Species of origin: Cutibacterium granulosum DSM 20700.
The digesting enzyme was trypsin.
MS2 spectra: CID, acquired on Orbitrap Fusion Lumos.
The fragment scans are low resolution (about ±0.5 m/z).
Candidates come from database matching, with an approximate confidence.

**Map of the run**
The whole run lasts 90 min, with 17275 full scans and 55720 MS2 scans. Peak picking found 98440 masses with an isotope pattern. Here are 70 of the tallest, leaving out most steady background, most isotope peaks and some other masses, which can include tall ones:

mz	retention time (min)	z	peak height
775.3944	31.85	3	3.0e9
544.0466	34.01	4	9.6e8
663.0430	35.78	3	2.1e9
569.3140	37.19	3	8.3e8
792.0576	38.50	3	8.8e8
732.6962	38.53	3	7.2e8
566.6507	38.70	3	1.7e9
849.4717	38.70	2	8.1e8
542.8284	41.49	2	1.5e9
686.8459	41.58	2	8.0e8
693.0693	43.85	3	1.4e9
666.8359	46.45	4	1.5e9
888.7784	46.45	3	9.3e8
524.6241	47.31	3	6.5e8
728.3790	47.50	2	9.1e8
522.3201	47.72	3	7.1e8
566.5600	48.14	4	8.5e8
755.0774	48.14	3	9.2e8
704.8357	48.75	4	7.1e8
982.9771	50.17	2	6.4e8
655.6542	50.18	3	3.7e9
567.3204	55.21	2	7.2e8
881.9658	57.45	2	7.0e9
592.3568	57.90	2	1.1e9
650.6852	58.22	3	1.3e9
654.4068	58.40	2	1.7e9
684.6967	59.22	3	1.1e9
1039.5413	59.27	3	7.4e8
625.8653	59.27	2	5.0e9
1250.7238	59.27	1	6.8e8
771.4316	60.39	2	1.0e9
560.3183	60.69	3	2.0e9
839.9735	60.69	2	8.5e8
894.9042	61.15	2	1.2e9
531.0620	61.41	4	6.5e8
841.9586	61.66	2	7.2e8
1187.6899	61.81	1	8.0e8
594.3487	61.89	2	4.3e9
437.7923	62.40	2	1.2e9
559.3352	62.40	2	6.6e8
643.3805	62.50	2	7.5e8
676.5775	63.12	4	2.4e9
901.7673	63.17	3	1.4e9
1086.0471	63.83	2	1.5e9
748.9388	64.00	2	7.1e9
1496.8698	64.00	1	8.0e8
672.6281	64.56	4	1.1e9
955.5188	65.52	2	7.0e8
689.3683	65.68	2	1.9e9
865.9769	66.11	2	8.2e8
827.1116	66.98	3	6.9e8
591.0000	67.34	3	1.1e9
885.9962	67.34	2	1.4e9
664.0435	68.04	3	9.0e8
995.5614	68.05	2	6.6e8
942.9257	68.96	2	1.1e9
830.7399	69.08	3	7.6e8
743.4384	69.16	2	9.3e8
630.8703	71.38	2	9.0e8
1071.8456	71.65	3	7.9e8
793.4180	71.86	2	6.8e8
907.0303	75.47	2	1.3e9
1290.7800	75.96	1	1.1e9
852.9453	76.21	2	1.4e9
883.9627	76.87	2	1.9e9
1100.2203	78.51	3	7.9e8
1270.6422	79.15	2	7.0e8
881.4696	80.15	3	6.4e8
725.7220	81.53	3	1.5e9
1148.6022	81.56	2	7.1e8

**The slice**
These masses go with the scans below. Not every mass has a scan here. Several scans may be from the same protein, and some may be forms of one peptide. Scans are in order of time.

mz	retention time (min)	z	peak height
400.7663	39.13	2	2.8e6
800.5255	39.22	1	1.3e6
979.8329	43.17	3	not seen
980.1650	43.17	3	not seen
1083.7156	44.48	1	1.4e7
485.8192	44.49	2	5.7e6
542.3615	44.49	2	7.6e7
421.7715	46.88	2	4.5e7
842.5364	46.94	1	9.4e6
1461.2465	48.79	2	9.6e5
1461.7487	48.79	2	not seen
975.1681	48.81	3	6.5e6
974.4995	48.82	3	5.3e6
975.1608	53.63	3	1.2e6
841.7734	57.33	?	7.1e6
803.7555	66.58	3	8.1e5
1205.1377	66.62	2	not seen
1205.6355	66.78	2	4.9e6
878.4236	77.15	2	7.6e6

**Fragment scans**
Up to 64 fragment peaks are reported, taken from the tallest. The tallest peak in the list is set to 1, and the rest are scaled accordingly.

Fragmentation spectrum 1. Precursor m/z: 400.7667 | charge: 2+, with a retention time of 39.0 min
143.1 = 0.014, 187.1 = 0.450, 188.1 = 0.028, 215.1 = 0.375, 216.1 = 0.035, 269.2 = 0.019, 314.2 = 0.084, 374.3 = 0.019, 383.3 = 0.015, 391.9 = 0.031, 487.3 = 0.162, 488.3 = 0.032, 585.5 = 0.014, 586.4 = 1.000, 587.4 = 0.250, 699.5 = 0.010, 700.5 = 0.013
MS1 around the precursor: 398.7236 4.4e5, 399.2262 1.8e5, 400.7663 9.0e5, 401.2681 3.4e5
Proposed peptide: TLVLNLK
ID confidence: 99%
Annotation:
a2: 187.1
b2: 215.1
b3: 314.2
y3: 374.3
precursor-H2O^2: 391.9
y4: 487.3
y4 13C: 488.3
y5: 586.4
y5 13C: 587.4

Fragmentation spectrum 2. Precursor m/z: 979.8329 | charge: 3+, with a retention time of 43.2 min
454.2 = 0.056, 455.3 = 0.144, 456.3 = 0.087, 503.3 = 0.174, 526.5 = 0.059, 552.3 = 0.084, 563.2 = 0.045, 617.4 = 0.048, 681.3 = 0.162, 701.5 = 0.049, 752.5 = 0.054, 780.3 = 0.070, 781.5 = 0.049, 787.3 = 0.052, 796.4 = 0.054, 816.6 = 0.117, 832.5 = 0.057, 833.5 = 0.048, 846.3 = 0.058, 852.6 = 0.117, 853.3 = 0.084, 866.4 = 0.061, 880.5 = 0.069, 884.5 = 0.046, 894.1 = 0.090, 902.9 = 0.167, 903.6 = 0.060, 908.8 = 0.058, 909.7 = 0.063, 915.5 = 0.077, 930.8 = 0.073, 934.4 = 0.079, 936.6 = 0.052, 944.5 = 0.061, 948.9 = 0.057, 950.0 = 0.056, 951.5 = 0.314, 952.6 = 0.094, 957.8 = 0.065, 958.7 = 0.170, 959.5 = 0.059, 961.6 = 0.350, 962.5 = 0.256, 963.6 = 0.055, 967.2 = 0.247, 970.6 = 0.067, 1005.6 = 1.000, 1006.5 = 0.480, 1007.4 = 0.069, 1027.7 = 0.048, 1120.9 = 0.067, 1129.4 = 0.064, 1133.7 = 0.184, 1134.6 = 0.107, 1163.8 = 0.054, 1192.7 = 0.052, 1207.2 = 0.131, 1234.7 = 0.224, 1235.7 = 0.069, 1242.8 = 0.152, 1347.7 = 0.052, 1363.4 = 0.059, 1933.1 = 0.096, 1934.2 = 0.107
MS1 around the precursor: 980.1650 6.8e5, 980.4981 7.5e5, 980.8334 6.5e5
Proposed peptide: IVLQASSNAHLGPSSQLTQPQVEEM(+15.99)TR
ID confidence: 99%
Annotation:
y8^2: 503.3
y4: 552.3
y5: 681.3
y6: 780.3
y14-H2O^2: 816.6
b17^2: 852.6
b9: 884.5
y16^2 or b18^2: 902.9
b19^2: 967.2
y8: 1005.6
y8 13C: 1006.5
y18^2: 1027.7
b22^2: 1129.4
y9: 1133.7
y22^2: 1207.2
y10: 1234.7
y10 13C: 1235.7
y23^2: 1242.8
y11: 1347.7
y25^2: 1363.4
b19: 1933.1
b19 13C: 1934.2

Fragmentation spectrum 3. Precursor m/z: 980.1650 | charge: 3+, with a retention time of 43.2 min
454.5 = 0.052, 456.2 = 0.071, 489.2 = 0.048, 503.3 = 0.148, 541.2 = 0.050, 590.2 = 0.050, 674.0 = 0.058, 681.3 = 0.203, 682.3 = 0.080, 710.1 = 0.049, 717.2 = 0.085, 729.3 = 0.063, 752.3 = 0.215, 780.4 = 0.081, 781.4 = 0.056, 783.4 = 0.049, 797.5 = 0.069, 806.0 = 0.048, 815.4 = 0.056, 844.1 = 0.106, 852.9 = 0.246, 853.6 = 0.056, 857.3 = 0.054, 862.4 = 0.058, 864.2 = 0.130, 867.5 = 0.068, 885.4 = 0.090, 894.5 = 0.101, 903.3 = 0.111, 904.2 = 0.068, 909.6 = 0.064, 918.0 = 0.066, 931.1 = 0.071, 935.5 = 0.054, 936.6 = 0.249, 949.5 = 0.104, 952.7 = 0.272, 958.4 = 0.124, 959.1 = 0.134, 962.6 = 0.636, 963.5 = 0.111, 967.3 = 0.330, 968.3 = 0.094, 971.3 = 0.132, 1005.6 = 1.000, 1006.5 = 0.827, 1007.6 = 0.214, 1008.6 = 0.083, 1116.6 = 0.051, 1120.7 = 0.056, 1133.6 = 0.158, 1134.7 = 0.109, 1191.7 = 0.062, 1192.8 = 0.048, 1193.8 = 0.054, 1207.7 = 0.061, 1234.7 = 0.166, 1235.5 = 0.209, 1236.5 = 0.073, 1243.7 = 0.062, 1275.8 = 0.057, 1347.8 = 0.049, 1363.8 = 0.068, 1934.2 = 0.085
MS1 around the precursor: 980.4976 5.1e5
Relative to scan 2, this peptide measures about 1.00 Da heavier. The peaks in common include that scan's b19^2, y5, y6, y8, y9, y10, y11 and y25^2.
Proposed peptide: IVLQASSN(+0.98)AHLGPSSQLTQPQVEEM(+15.99)TR
ID confidence: 75%
Other possibilities: IVLQASSNAHLGPSSQLTQPQVEEM(+15.99)TR with an M+1 precursor (10%); something unlisted (15%)
Annotation (first sequence):
b4: 454.5
y5: 681.3
y5 13C: 682.3
y6: 780.4
b8-NH3: 797.5
b17-H2O^2: 844.1
b17^2: 852.9
b9-H2O: 867.5
b9: 885.4
y25^3: 909.6
b19^2: 967.3
y8: 1005.6
y9-NH3: 1116.6
y9: 1133.6
y9 13C: 1134.7
y22^2: 1207.7
y10: 1234.7
y11: 1347.8
y25^2: 1363.8
b19: 1934.2

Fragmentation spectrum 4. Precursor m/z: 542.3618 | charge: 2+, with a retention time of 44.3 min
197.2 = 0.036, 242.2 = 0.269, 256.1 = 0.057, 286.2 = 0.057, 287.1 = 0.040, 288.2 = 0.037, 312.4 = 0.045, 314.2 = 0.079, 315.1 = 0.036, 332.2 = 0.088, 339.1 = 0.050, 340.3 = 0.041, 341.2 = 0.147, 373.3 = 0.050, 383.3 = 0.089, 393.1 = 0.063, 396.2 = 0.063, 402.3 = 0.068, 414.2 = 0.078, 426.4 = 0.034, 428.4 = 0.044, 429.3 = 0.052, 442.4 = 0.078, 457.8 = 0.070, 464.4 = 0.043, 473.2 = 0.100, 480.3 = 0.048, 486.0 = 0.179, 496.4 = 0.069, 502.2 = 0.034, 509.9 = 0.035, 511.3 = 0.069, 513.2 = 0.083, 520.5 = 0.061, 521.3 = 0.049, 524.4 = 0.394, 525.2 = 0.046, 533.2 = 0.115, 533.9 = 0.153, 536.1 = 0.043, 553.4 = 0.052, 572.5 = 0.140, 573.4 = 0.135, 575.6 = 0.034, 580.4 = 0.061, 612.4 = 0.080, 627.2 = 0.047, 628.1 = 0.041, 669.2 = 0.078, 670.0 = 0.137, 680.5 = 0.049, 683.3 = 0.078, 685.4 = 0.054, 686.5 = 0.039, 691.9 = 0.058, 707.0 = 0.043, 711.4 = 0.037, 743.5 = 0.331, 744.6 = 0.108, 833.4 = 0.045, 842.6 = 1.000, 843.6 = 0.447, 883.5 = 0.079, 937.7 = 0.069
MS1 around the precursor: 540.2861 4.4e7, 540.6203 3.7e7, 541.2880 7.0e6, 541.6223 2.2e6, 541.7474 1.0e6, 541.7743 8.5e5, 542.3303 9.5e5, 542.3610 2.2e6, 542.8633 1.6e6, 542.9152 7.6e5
Proposed peptide: IKVGIAEILK
ID confidence: 99%
Annotation:
b2: 242.2
b3: 341.2
y3: 373.3
y9^2: 486.0
b5: 511.3
precursor-H2O^2: 533.2
y5: 573.4
b7: 711.4
y7: 743.5
y7 13C: 744.6
y8: 842.6
y8 13C: 843.6
b9: 937.7

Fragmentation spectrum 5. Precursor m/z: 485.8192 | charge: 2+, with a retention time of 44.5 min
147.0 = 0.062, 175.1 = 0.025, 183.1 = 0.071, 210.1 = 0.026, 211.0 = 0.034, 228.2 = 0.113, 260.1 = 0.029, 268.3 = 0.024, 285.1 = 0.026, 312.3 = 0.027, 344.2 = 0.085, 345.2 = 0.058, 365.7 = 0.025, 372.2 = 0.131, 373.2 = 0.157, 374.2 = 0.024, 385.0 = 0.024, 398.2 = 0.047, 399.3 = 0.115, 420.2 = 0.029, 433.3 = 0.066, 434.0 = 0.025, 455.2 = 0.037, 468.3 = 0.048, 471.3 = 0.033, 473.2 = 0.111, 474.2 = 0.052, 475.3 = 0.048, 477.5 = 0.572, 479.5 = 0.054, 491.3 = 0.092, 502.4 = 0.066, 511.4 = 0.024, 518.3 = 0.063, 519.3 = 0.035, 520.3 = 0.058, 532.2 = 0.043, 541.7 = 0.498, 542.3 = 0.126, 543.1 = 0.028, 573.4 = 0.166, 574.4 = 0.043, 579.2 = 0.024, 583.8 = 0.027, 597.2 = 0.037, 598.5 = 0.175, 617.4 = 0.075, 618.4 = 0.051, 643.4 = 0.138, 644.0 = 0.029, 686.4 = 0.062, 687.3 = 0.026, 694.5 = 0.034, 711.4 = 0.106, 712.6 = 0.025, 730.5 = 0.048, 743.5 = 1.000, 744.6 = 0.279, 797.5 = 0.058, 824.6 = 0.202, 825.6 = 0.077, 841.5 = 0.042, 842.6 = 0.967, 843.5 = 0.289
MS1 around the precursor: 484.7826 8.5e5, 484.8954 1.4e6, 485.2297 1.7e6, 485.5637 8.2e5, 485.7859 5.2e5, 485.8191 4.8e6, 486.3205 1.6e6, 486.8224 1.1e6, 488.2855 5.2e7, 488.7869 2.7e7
Relative to scan 4, the neutral mass is about 113.09 Da lighter. The two peak together, so the shorter may have broken off the longer in the ion source. Recurring here: scan 4's y5, y7 and y8. Shifted by that mass: that scan's b3 to 228.2 (b2 here), b7 to 598.5 (b6 here), b9 to 824.6 (b8 here).
Proposed peptide: KVGIAEILK
ID confidence: 99%
Annotation:
b2-H2O: 210.1
b2: 228.2
y7^2: 372.2
y4: 502.4
y5: 573.4
y5 13C: 574.4
b6: 598.5
b7-NH3: 694.5
b7: 711.4
b7 13C: 712.6
y7: 743.5
y7 13C: 744.6
b8: 824.6
y8: 842.6
y8 13C: 843.5

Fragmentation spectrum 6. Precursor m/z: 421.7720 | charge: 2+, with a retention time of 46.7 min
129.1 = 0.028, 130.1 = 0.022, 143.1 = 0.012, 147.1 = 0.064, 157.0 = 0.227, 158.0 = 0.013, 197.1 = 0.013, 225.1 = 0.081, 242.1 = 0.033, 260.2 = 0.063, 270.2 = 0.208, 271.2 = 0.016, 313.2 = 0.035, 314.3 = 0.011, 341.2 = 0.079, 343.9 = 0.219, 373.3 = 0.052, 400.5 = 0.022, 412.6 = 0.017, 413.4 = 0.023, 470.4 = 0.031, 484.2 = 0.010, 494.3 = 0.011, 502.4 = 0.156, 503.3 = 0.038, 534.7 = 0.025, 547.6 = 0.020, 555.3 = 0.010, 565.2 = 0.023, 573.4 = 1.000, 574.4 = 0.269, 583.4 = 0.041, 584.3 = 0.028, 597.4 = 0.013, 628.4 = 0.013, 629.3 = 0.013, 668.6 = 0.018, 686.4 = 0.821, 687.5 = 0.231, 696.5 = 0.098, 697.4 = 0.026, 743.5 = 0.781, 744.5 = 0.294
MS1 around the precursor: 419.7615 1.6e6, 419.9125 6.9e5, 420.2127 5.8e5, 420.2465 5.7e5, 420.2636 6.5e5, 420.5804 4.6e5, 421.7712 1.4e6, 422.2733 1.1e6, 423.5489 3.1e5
Compared with scan 5, this peptide measures about 128.09 Da lighter. Recurring here: scan 5's y4, y5 and y7. Moved by the same mass: scan 5's b7 to 583.4 (b6 here), b8 to 696.5 (b7 here).
Proposed peptide: VGIAEILK
ID confidence: 99%
Annotation:
y1: 147.1
b2: 157.0
y2: 260.2
b3: 270.2
a4: 313.2
b4: 341.2
y6^2: 343.9
y3: 373.3
y4: 502.4
y4 13C: 503.3
b6-H2O: 565.2
y5: 573.4
y5 13C: 574.4
b6: 583.4
y6: 686.4
y6 13C: 687.5
b7: 696.5
b7 13C: 697.4
y7: 743.5
y7 13C: 744.5

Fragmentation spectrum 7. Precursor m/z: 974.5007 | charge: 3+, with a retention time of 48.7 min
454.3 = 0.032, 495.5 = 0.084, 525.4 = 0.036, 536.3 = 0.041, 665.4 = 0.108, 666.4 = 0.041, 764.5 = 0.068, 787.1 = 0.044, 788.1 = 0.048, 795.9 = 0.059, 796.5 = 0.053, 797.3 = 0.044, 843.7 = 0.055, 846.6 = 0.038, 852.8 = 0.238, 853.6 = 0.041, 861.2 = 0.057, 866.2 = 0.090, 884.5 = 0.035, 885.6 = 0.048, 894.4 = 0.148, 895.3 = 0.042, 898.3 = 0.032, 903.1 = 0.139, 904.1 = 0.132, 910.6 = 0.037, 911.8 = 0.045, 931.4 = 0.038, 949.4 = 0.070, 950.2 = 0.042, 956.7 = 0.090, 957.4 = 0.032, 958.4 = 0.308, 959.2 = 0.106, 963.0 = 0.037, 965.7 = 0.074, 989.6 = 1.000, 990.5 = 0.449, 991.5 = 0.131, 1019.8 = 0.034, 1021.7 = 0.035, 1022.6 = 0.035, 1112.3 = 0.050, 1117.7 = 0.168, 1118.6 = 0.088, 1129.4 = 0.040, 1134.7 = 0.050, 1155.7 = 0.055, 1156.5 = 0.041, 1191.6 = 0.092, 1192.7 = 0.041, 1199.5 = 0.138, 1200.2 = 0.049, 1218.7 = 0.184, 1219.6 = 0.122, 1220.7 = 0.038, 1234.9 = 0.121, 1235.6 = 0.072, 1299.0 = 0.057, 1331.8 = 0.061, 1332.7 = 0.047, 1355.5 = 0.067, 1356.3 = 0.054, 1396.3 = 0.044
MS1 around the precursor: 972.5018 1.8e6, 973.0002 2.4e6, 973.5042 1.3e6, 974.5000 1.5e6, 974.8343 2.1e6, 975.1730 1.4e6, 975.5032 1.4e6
Against scan 2, this peptide measures about 16.00 Da lighter. The peaks in common include that scan's b9, b17^2 and b22^2. Moved by the same mass, divided by the ion's charge: that scan's y4 to 536.3, y5 to 665.4, y6 to 764.5, y8 to 989.6, y8^2 to 495.5.
Proposed peptide: IVLQASSNAHLGPSSQLTQPQVEEMTR
ID confidence: 99%
Annotation:
b4: 454.3
y8^2: 495.5
b5: 525.4
y4: 536.3
y5: 665.4
y6: 764.5
b17^2: 852.8
y15^2 or y24^3: 866.2
b9: 884.5
y16^2 or b18-H2O^2: 894.4
b18^2: 903.1
b19-H2O^2: 958.4
y8: 989.6
y8 13C: 990.5
y18^2: 1019.8
b10: 1021.7
y20^2: 1112.3
y9 or b11-NH3: 1117.7
b22^2: 1129.4
b11: 1134.7
y21^2: 1155.7
b12: 1191.6
b12 13C: 1192.7
y22^2: 1199.5
y10: 1218.7
y10 13C: 1219.6
y23^2: 1234.9
y11: 1331.8
y11 13C: 1332.7
y25^2: 1355.5

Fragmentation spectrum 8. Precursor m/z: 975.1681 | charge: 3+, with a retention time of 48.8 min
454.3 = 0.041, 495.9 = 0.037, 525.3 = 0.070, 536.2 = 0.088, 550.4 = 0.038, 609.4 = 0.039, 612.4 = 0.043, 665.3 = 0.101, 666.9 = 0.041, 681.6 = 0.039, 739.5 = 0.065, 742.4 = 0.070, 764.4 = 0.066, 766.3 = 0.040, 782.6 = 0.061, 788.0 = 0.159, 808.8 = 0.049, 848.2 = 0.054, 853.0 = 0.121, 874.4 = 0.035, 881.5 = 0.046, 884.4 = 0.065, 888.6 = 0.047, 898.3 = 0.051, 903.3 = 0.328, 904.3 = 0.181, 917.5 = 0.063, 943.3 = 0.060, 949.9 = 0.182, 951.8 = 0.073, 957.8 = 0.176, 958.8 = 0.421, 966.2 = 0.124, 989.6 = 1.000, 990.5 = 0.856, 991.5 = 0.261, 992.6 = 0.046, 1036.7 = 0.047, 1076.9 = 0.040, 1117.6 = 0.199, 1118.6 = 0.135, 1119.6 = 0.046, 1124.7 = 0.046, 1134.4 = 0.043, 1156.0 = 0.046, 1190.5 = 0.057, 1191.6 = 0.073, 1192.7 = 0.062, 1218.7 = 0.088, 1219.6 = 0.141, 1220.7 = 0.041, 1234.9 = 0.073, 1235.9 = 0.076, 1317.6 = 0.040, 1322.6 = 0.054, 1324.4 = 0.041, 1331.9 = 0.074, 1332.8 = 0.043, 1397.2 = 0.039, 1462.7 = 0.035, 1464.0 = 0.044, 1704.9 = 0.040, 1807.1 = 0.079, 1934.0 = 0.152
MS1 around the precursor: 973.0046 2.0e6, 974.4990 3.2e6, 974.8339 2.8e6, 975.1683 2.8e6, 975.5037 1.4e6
Proposed peptide: IVLQASSNAHLGPSSQ(+0.98)LTQPQVEEMTR with an M+1 precursor
ID confidence: 70%
Other possibilities: IVLQASSNAHLGPSSQLTQ(+0.98)PQVEEMTR with an M+1 precursor (10%); IVLQASSN(+0.98)AHLGPSSQLTQPQVEEMTR with an M+1 precursor (10%); something unlisted (10%)
Annotation (first sequence):
b4: 454.3
b5: 525.3
y4: 536.2
b6: 612.4
y5: 665.3
y6: 764.4
b17^2: 853.0
y7-H2O: 874.4
b9: 884.4
b18^2: 903.3
y17^2: 951.8
b19-H2O^2: 958.8
y8: 989.6
y9: 1117.6
y9 13C: 1118.6
y21^2: 1156.0
b12: 1191.6
b12 13C: 1192.7
y10: 1218.7
b25^2: 1324.4
b15: 1462.7
b17: 1704.9
b19: 1934.0

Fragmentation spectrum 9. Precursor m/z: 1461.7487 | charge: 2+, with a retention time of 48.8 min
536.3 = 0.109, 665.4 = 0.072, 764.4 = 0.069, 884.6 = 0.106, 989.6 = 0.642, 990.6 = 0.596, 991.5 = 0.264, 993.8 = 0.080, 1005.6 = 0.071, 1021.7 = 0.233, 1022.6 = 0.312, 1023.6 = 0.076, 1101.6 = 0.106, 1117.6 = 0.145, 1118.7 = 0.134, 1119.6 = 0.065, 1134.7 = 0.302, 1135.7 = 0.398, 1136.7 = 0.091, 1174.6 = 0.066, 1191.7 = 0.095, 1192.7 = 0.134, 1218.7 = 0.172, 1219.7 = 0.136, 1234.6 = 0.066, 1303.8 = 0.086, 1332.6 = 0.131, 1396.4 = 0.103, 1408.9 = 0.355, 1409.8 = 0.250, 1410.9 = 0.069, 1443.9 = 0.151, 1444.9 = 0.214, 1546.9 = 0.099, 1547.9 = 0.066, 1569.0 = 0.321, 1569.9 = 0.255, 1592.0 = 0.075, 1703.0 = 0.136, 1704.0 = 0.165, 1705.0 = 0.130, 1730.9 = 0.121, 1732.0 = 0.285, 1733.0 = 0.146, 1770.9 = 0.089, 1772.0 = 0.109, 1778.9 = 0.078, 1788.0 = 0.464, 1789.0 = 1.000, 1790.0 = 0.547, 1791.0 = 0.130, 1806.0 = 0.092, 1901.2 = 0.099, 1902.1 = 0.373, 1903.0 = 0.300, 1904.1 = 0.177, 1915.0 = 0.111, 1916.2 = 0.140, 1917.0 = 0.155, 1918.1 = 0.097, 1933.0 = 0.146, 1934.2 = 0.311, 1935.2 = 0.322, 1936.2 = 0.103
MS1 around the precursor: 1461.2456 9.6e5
Proposed peptide: IVLQASSNAHLGPSSQLTQPQ(+0.98)VEEMTR
ID confidence: 35%
Other possibilities: IVLQASSNAHLGPSSQLTQPQVEEMTR with an M+1 precursor (30%); IVLQASSNAHLGPSSQLTQ(+0.98)PQVEEMTR (10%); IVLQASSNAHLGPSSQ(+0.98)LTQPQVEEMTR (5%); something unlisted (20%)
Annotation (first sequence):
y4: 536.3
y5: 665.4
y6: 764.4
b9: 884.6
a10: 993.8
b10: 1021.7
y9-NH3: 1101.6
b11-NH3: 1117.6
y9: 1118.7
y9 13C: 1119.6
b11: 1134.7
b12: 1191.7
y10: 1219.7
y11: 1332.6
y26-H2O^2: 1396.4
y12-NH3: 1443.9
b15-H2O: 1444.9
b17: 1704.0
b17 13C: 1705.0
y15: 1732.0
y15 13C: 1733.0
y16-H2O: 1770.9
y16-NH3: 1772.0
b18-NH3: 1788.0
y16: 1789.0
y16 13C: 1790.0
y17: 1902.1
y17 13C: 1903.0
b19: 1933.0

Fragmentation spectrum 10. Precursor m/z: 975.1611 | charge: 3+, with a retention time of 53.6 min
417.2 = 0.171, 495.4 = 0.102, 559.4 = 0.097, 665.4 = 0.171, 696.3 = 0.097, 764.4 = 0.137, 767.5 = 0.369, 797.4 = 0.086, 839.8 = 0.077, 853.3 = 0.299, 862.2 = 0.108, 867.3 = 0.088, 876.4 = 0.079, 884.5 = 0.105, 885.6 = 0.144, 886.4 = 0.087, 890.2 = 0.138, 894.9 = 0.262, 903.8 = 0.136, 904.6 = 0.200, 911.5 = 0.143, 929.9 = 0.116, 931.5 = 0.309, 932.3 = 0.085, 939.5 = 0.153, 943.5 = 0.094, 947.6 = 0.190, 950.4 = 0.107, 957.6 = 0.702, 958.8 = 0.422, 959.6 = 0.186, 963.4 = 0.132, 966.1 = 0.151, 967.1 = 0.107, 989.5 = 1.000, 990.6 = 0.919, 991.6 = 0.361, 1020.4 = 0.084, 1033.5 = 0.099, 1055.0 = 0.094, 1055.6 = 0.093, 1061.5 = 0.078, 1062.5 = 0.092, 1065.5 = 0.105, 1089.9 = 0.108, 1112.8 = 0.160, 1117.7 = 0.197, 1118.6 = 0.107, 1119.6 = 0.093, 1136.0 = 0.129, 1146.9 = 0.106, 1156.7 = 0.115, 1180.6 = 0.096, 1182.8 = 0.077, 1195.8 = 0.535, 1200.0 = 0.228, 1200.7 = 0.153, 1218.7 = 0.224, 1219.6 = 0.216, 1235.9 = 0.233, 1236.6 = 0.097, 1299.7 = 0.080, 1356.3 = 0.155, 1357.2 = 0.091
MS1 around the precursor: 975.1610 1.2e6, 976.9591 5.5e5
Compared with scan 7, this peptide measures about 1.98 Da heavier. Recurring here: scan 7's y5, y6, y8, y8^2 and y10.
Proposed peptide: IVLQASSN(+0.98)AHLGPSSQ(+0.98)LTQPQVEEMTR
ID confidence: 70%
Other possibilities: IVLQASSN(+0.98)AHLGPSSQLTQ(+0.98)PQVEEMTR (5%); something unlisted (25%)
Annotation (first sequence):
y8^2: 495.4
y5: 665.4
y6: 764.4
b9: 885.6
b9 13C: 886.4
y8: 989.5
y18^2: 1020.4
y19^2: 1055.6
y9: 1117.7
y9 13C: 1118.6
y21^2: 1156.7
y10: 1218.7
y10 13C: 1219.6
y23^2: 1235.9
y24^2: 1299.7
y25^2: 1356.3

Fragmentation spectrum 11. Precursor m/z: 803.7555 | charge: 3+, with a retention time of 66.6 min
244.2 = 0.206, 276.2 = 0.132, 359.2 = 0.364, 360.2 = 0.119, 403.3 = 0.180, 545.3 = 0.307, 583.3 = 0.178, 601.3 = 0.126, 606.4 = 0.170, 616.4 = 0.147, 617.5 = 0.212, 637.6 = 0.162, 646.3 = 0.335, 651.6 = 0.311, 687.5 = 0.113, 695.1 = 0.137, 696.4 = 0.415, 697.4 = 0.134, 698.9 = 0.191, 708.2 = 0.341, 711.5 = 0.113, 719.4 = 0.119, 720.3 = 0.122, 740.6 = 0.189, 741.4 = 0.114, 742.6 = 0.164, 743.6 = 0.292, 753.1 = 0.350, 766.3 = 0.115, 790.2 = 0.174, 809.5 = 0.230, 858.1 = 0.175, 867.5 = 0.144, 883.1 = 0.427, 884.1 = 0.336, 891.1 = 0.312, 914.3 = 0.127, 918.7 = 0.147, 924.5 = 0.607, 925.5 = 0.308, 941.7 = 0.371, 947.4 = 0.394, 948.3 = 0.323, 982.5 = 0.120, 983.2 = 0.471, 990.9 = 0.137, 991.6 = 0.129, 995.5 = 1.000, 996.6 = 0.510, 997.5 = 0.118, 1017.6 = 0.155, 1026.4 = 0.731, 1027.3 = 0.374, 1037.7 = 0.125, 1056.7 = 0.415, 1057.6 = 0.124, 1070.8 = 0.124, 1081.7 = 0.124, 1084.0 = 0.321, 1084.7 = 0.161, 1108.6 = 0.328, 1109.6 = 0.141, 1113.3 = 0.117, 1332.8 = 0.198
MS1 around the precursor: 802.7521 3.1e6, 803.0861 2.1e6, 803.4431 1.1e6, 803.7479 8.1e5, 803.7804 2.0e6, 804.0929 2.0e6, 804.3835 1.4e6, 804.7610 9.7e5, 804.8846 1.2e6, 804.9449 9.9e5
Proposed peptide: VGIAEILKEQGYIADYTVSDPK
ID confidence: 99%
Annotation:
y2: 244.2
y3: 359.2
y3 13C: 360.2
y5: 545.3
b6: 583.3
y6: 646.3
b12^2: 651.6
b7: 696.4
b7 13C: 697.4
b13-H2O^2: 698.9
b13^2: 708.2
b14^2: 743.6
y7: 809.5
y16^2: 914.3
y8: 924.5
y8 13C: 925.5
b18^2: 982.5
y9: 995.5
y9 13C: 996.6
b19^2: 1026.4
y19^2: 1070.8
b10: 1081.7
b20^2: 1084.0
y10: 1108.6
y10 13C: 1109.6

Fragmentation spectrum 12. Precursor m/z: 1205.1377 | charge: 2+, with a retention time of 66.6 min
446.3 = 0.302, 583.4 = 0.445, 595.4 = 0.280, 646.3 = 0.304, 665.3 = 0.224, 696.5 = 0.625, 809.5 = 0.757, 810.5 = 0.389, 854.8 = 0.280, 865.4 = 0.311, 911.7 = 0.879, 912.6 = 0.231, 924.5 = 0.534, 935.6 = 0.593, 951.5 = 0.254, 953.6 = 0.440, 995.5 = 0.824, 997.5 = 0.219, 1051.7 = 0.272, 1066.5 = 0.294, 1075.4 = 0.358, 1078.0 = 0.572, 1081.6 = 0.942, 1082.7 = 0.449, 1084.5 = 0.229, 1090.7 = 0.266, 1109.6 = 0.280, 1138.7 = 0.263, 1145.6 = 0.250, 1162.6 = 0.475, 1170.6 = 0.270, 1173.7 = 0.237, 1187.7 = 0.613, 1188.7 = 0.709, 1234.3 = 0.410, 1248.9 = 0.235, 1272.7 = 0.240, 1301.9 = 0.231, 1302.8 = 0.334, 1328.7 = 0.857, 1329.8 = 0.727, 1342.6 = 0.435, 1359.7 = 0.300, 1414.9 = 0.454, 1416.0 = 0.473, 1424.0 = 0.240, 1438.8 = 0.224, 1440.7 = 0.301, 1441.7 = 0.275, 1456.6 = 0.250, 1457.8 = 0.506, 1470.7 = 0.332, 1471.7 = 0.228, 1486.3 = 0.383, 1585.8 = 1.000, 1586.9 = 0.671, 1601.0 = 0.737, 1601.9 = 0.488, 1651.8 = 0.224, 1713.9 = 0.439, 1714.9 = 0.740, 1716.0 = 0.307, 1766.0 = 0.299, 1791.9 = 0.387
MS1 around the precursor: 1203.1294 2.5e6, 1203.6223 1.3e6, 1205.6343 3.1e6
Same neutral mass as scan 11, in a different charge state and at about the same time. Shared peaks include that scan's b6, b7, b10, y6, y7, y8 and y9.
Proposed peptide: VGIAEILKEQGYIADYTVSDPK
ID confidence: 99%
Annotation:
y4: 446.3
b6: 583.4
y6: 646.3
b7: 696.5
y7: 809.5
y7 13C: 810.5
y8: 924.5
b9-H2O: 935.6
b9: 953.6
y9: 995.5
b10: 1081.6
b10 13C: 1082.7
y10-H2O: 1090.7
b11: 1138.7
b12: 1301.9
y12: 1328.7
y12 13C: 1329.8
b13: 1414.9
b13 13C: 1416.0
y13-H2O: 1438.8
y13: 1456.6
y14: 1585.8
y14 13C: 1586.9
b15: 1601.0
b15 13C: 1601.9
y15: 1713.9

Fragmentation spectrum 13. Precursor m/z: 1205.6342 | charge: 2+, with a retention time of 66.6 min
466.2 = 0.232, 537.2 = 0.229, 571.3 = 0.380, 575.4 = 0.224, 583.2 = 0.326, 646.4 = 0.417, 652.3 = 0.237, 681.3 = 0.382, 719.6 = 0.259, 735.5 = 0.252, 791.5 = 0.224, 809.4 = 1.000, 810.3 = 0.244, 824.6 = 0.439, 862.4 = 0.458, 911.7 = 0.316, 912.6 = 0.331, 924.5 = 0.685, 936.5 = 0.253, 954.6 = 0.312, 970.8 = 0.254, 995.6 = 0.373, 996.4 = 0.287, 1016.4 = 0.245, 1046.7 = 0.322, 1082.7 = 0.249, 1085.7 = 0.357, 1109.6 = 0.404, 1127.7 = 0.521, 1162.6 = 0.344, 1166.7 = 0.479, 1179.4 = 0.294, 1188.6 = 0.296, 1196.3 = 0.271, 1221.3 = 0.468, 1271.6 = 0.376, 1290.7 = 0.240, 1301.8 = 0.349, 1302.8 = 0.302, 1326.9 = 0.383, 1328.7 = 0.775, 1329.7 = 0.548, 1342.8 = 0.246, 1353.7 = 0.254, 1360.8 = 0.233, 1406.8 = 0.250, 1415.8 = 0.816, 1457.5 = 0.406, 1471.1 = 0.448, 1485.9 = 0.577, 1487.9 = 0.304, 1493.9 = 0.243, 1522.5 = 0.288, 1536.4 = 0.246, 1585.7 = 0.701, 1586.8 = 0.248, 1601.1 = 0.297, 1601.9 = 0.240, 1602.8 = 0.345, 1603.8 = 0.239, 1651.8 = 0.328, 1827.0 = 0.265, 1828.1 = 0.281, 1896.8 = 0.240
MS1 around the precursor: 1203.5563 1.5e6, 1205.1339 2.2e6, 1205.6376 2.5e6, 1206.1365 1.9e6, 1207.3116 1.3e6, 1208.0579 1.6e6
Compared with scan 12, the neutral mass is about 0.99 Da heavier. Shared peaks include that scan's b6, y6, y7, y8, y9 and y12.
Proposed peptide: VGIAEILKEQ(+0.98)GYIADYTVSDPK
ID confidence: 70%
Other possibilities: VGIAEILKEQGYIADYTVSDPK with an M+1 precursor (15%)
Annotation (first sequence):
b6: 583.2
y6: 646.4
y7-H2O: 791.5
y7: 809.4
y7 13C: 810.3
b8: 824.6
y8: 924.5
b9-NH3: 936.5
y9: 995.6
b10: 1082.7
y20^2: 1127.7
y11: 1271.6
y12: 1328.7
y12 13C: 1329.7
b13: 1415.8
y13: 1457.5

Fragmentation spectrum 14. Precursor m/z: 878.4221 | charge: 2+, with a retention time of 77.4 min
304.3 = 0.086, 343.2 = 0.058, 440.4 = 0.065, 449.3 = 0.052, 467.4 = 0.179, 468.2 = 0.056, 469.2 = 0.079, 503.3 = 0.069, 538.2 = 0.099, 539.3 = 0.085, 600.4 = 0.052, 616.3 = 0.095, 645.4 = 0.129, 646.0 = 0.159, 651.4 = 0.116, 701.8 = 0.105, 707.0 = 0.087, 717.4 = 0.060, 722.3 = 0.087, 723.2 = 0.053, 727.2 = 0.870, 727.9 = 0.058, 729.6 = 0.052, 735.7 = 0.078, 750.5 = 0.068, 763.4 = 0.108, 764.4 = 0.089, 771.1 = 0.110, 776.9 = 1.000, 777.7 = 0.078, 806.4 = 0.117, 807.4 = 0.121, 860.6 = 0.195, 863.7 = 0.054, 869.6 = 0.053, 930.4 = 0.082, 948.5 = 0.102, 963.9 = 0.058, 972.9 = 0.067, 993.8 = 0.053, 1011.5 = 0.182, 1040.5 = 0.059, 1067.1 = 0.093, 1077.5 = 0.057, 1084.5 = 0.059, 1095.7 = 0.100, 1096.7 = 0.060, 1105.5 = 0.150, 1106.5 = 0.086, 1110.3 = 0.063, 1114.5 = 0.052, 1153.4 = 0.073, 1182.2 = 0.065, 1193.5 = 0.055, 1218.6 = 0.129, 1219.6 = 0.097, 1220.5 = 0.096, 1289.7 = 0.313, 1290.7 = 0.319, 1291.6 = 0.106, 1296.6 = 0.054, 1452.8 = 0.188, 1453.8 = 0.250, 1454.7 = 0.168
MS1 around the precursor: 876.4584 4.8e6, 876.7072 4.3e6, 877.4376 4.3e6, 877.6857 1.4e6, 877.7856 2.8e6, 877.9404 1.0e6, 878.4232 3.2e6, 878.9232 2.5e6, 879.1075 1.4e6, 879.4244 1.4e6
Proposed peptide: (-17.03)-QAHEQSVGGEVLAYVW
ID confidence: 99%
Annotation:
y2: 304.3
y3: 467.4
y3 13C: 468.2
y4: 538.2
y5: 651.4
b14^2: 727.2
y6: 750.5
b7: 763.4
b15^2: 776.9
precursor-H2O^2: 869.6
a11: 1077.5
b11: 1105.5
b11 13C: 1106.5
b12: 1218.6
b12 13C: 1219.6
b13: 1289.7
y12-NH3: 1290.7
y12-NH3 13C: 1291.6
b14: 1452.8

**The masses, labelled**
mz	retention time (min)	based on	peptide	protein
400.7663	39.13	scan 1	TLVLNLK	rpsH
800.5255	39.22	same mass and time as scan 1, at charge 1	TLVLNLK	rpsH
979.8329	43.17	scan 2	IVLQASSNAHLGPSSQLTQPQVEEM(+15.99)TR	YbjN domain-containing protein (A0A9X5LTS2)
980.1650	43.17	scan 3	IVLQASSN(+0.98)AHLGPSSQLTQPQVEEM(+15.99)TR (uncertain)	YbjN domain-containing protein (A0A9X5LTS2)
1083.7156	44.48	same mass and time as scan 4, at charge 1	IKVGIAEILK	rpsH
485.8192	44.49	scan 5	KVGIAEILK	rpsH
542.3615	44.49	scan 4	IKVGIAEILK	rpsH
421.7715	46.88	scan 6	VGIAEILK	rpsH
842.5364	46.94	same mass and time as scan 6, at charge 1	VGIAEILK	rpsH
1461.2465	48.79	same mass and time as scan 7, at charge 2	IVLQASSNAHLGPSSQLTQPQVEEMTR	YbjN domain-containing protein (A0A9X5LTS2)
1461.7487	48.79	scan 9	IVLQASSNAHLGPSSQLTQPQ(+0.98)VEEMTR (uncertain)	YbjN domain-containing protein (A0A9X5LTS2)
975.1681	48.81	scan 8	IVLQASSNAHLGPSSQ(+0.98)LTQPQVEEMTR with an M+1 precursor (uncertain)	YbjN domain-containing protein (A0A9X5LTS2)
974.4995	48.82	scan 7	IVLQASSNAHLGPSSQLTQPQVEEMTR	YbjN domain-containing protein (A0A9X5LTS2)
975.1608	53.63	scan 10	IVLQASSN(+0.98)AHLGPSSQ(+0.98)LTQPQVEEMTR (uncertain)	YbjN domain-containing protein (A0A9X5LTS2), if the peptide is right
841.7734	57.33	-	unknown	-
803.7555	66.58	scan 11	VGIAEILKEQGYIADYTVSDPK	rpsH
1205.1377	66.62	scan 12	VGIAEILKEQGYIADYTVSDPK	rpsH
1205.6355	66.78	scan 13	VGIAEILKEQ(+0.98)GYIADYTVSDPK (uncertain)	rpsH
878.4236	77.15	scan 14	(-17.03)-QAHEQSVGGEVLAYVW	rpsH

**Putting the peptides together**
- Scans 1, 4, 5, 6, 11, 12, 13 and 14: 6 peptides of Small ribosomal subunit protein uS8 (rpsH, U1GDM9). These scans cover residues 32-55, 62-68 and 120-135 of its 135 residues.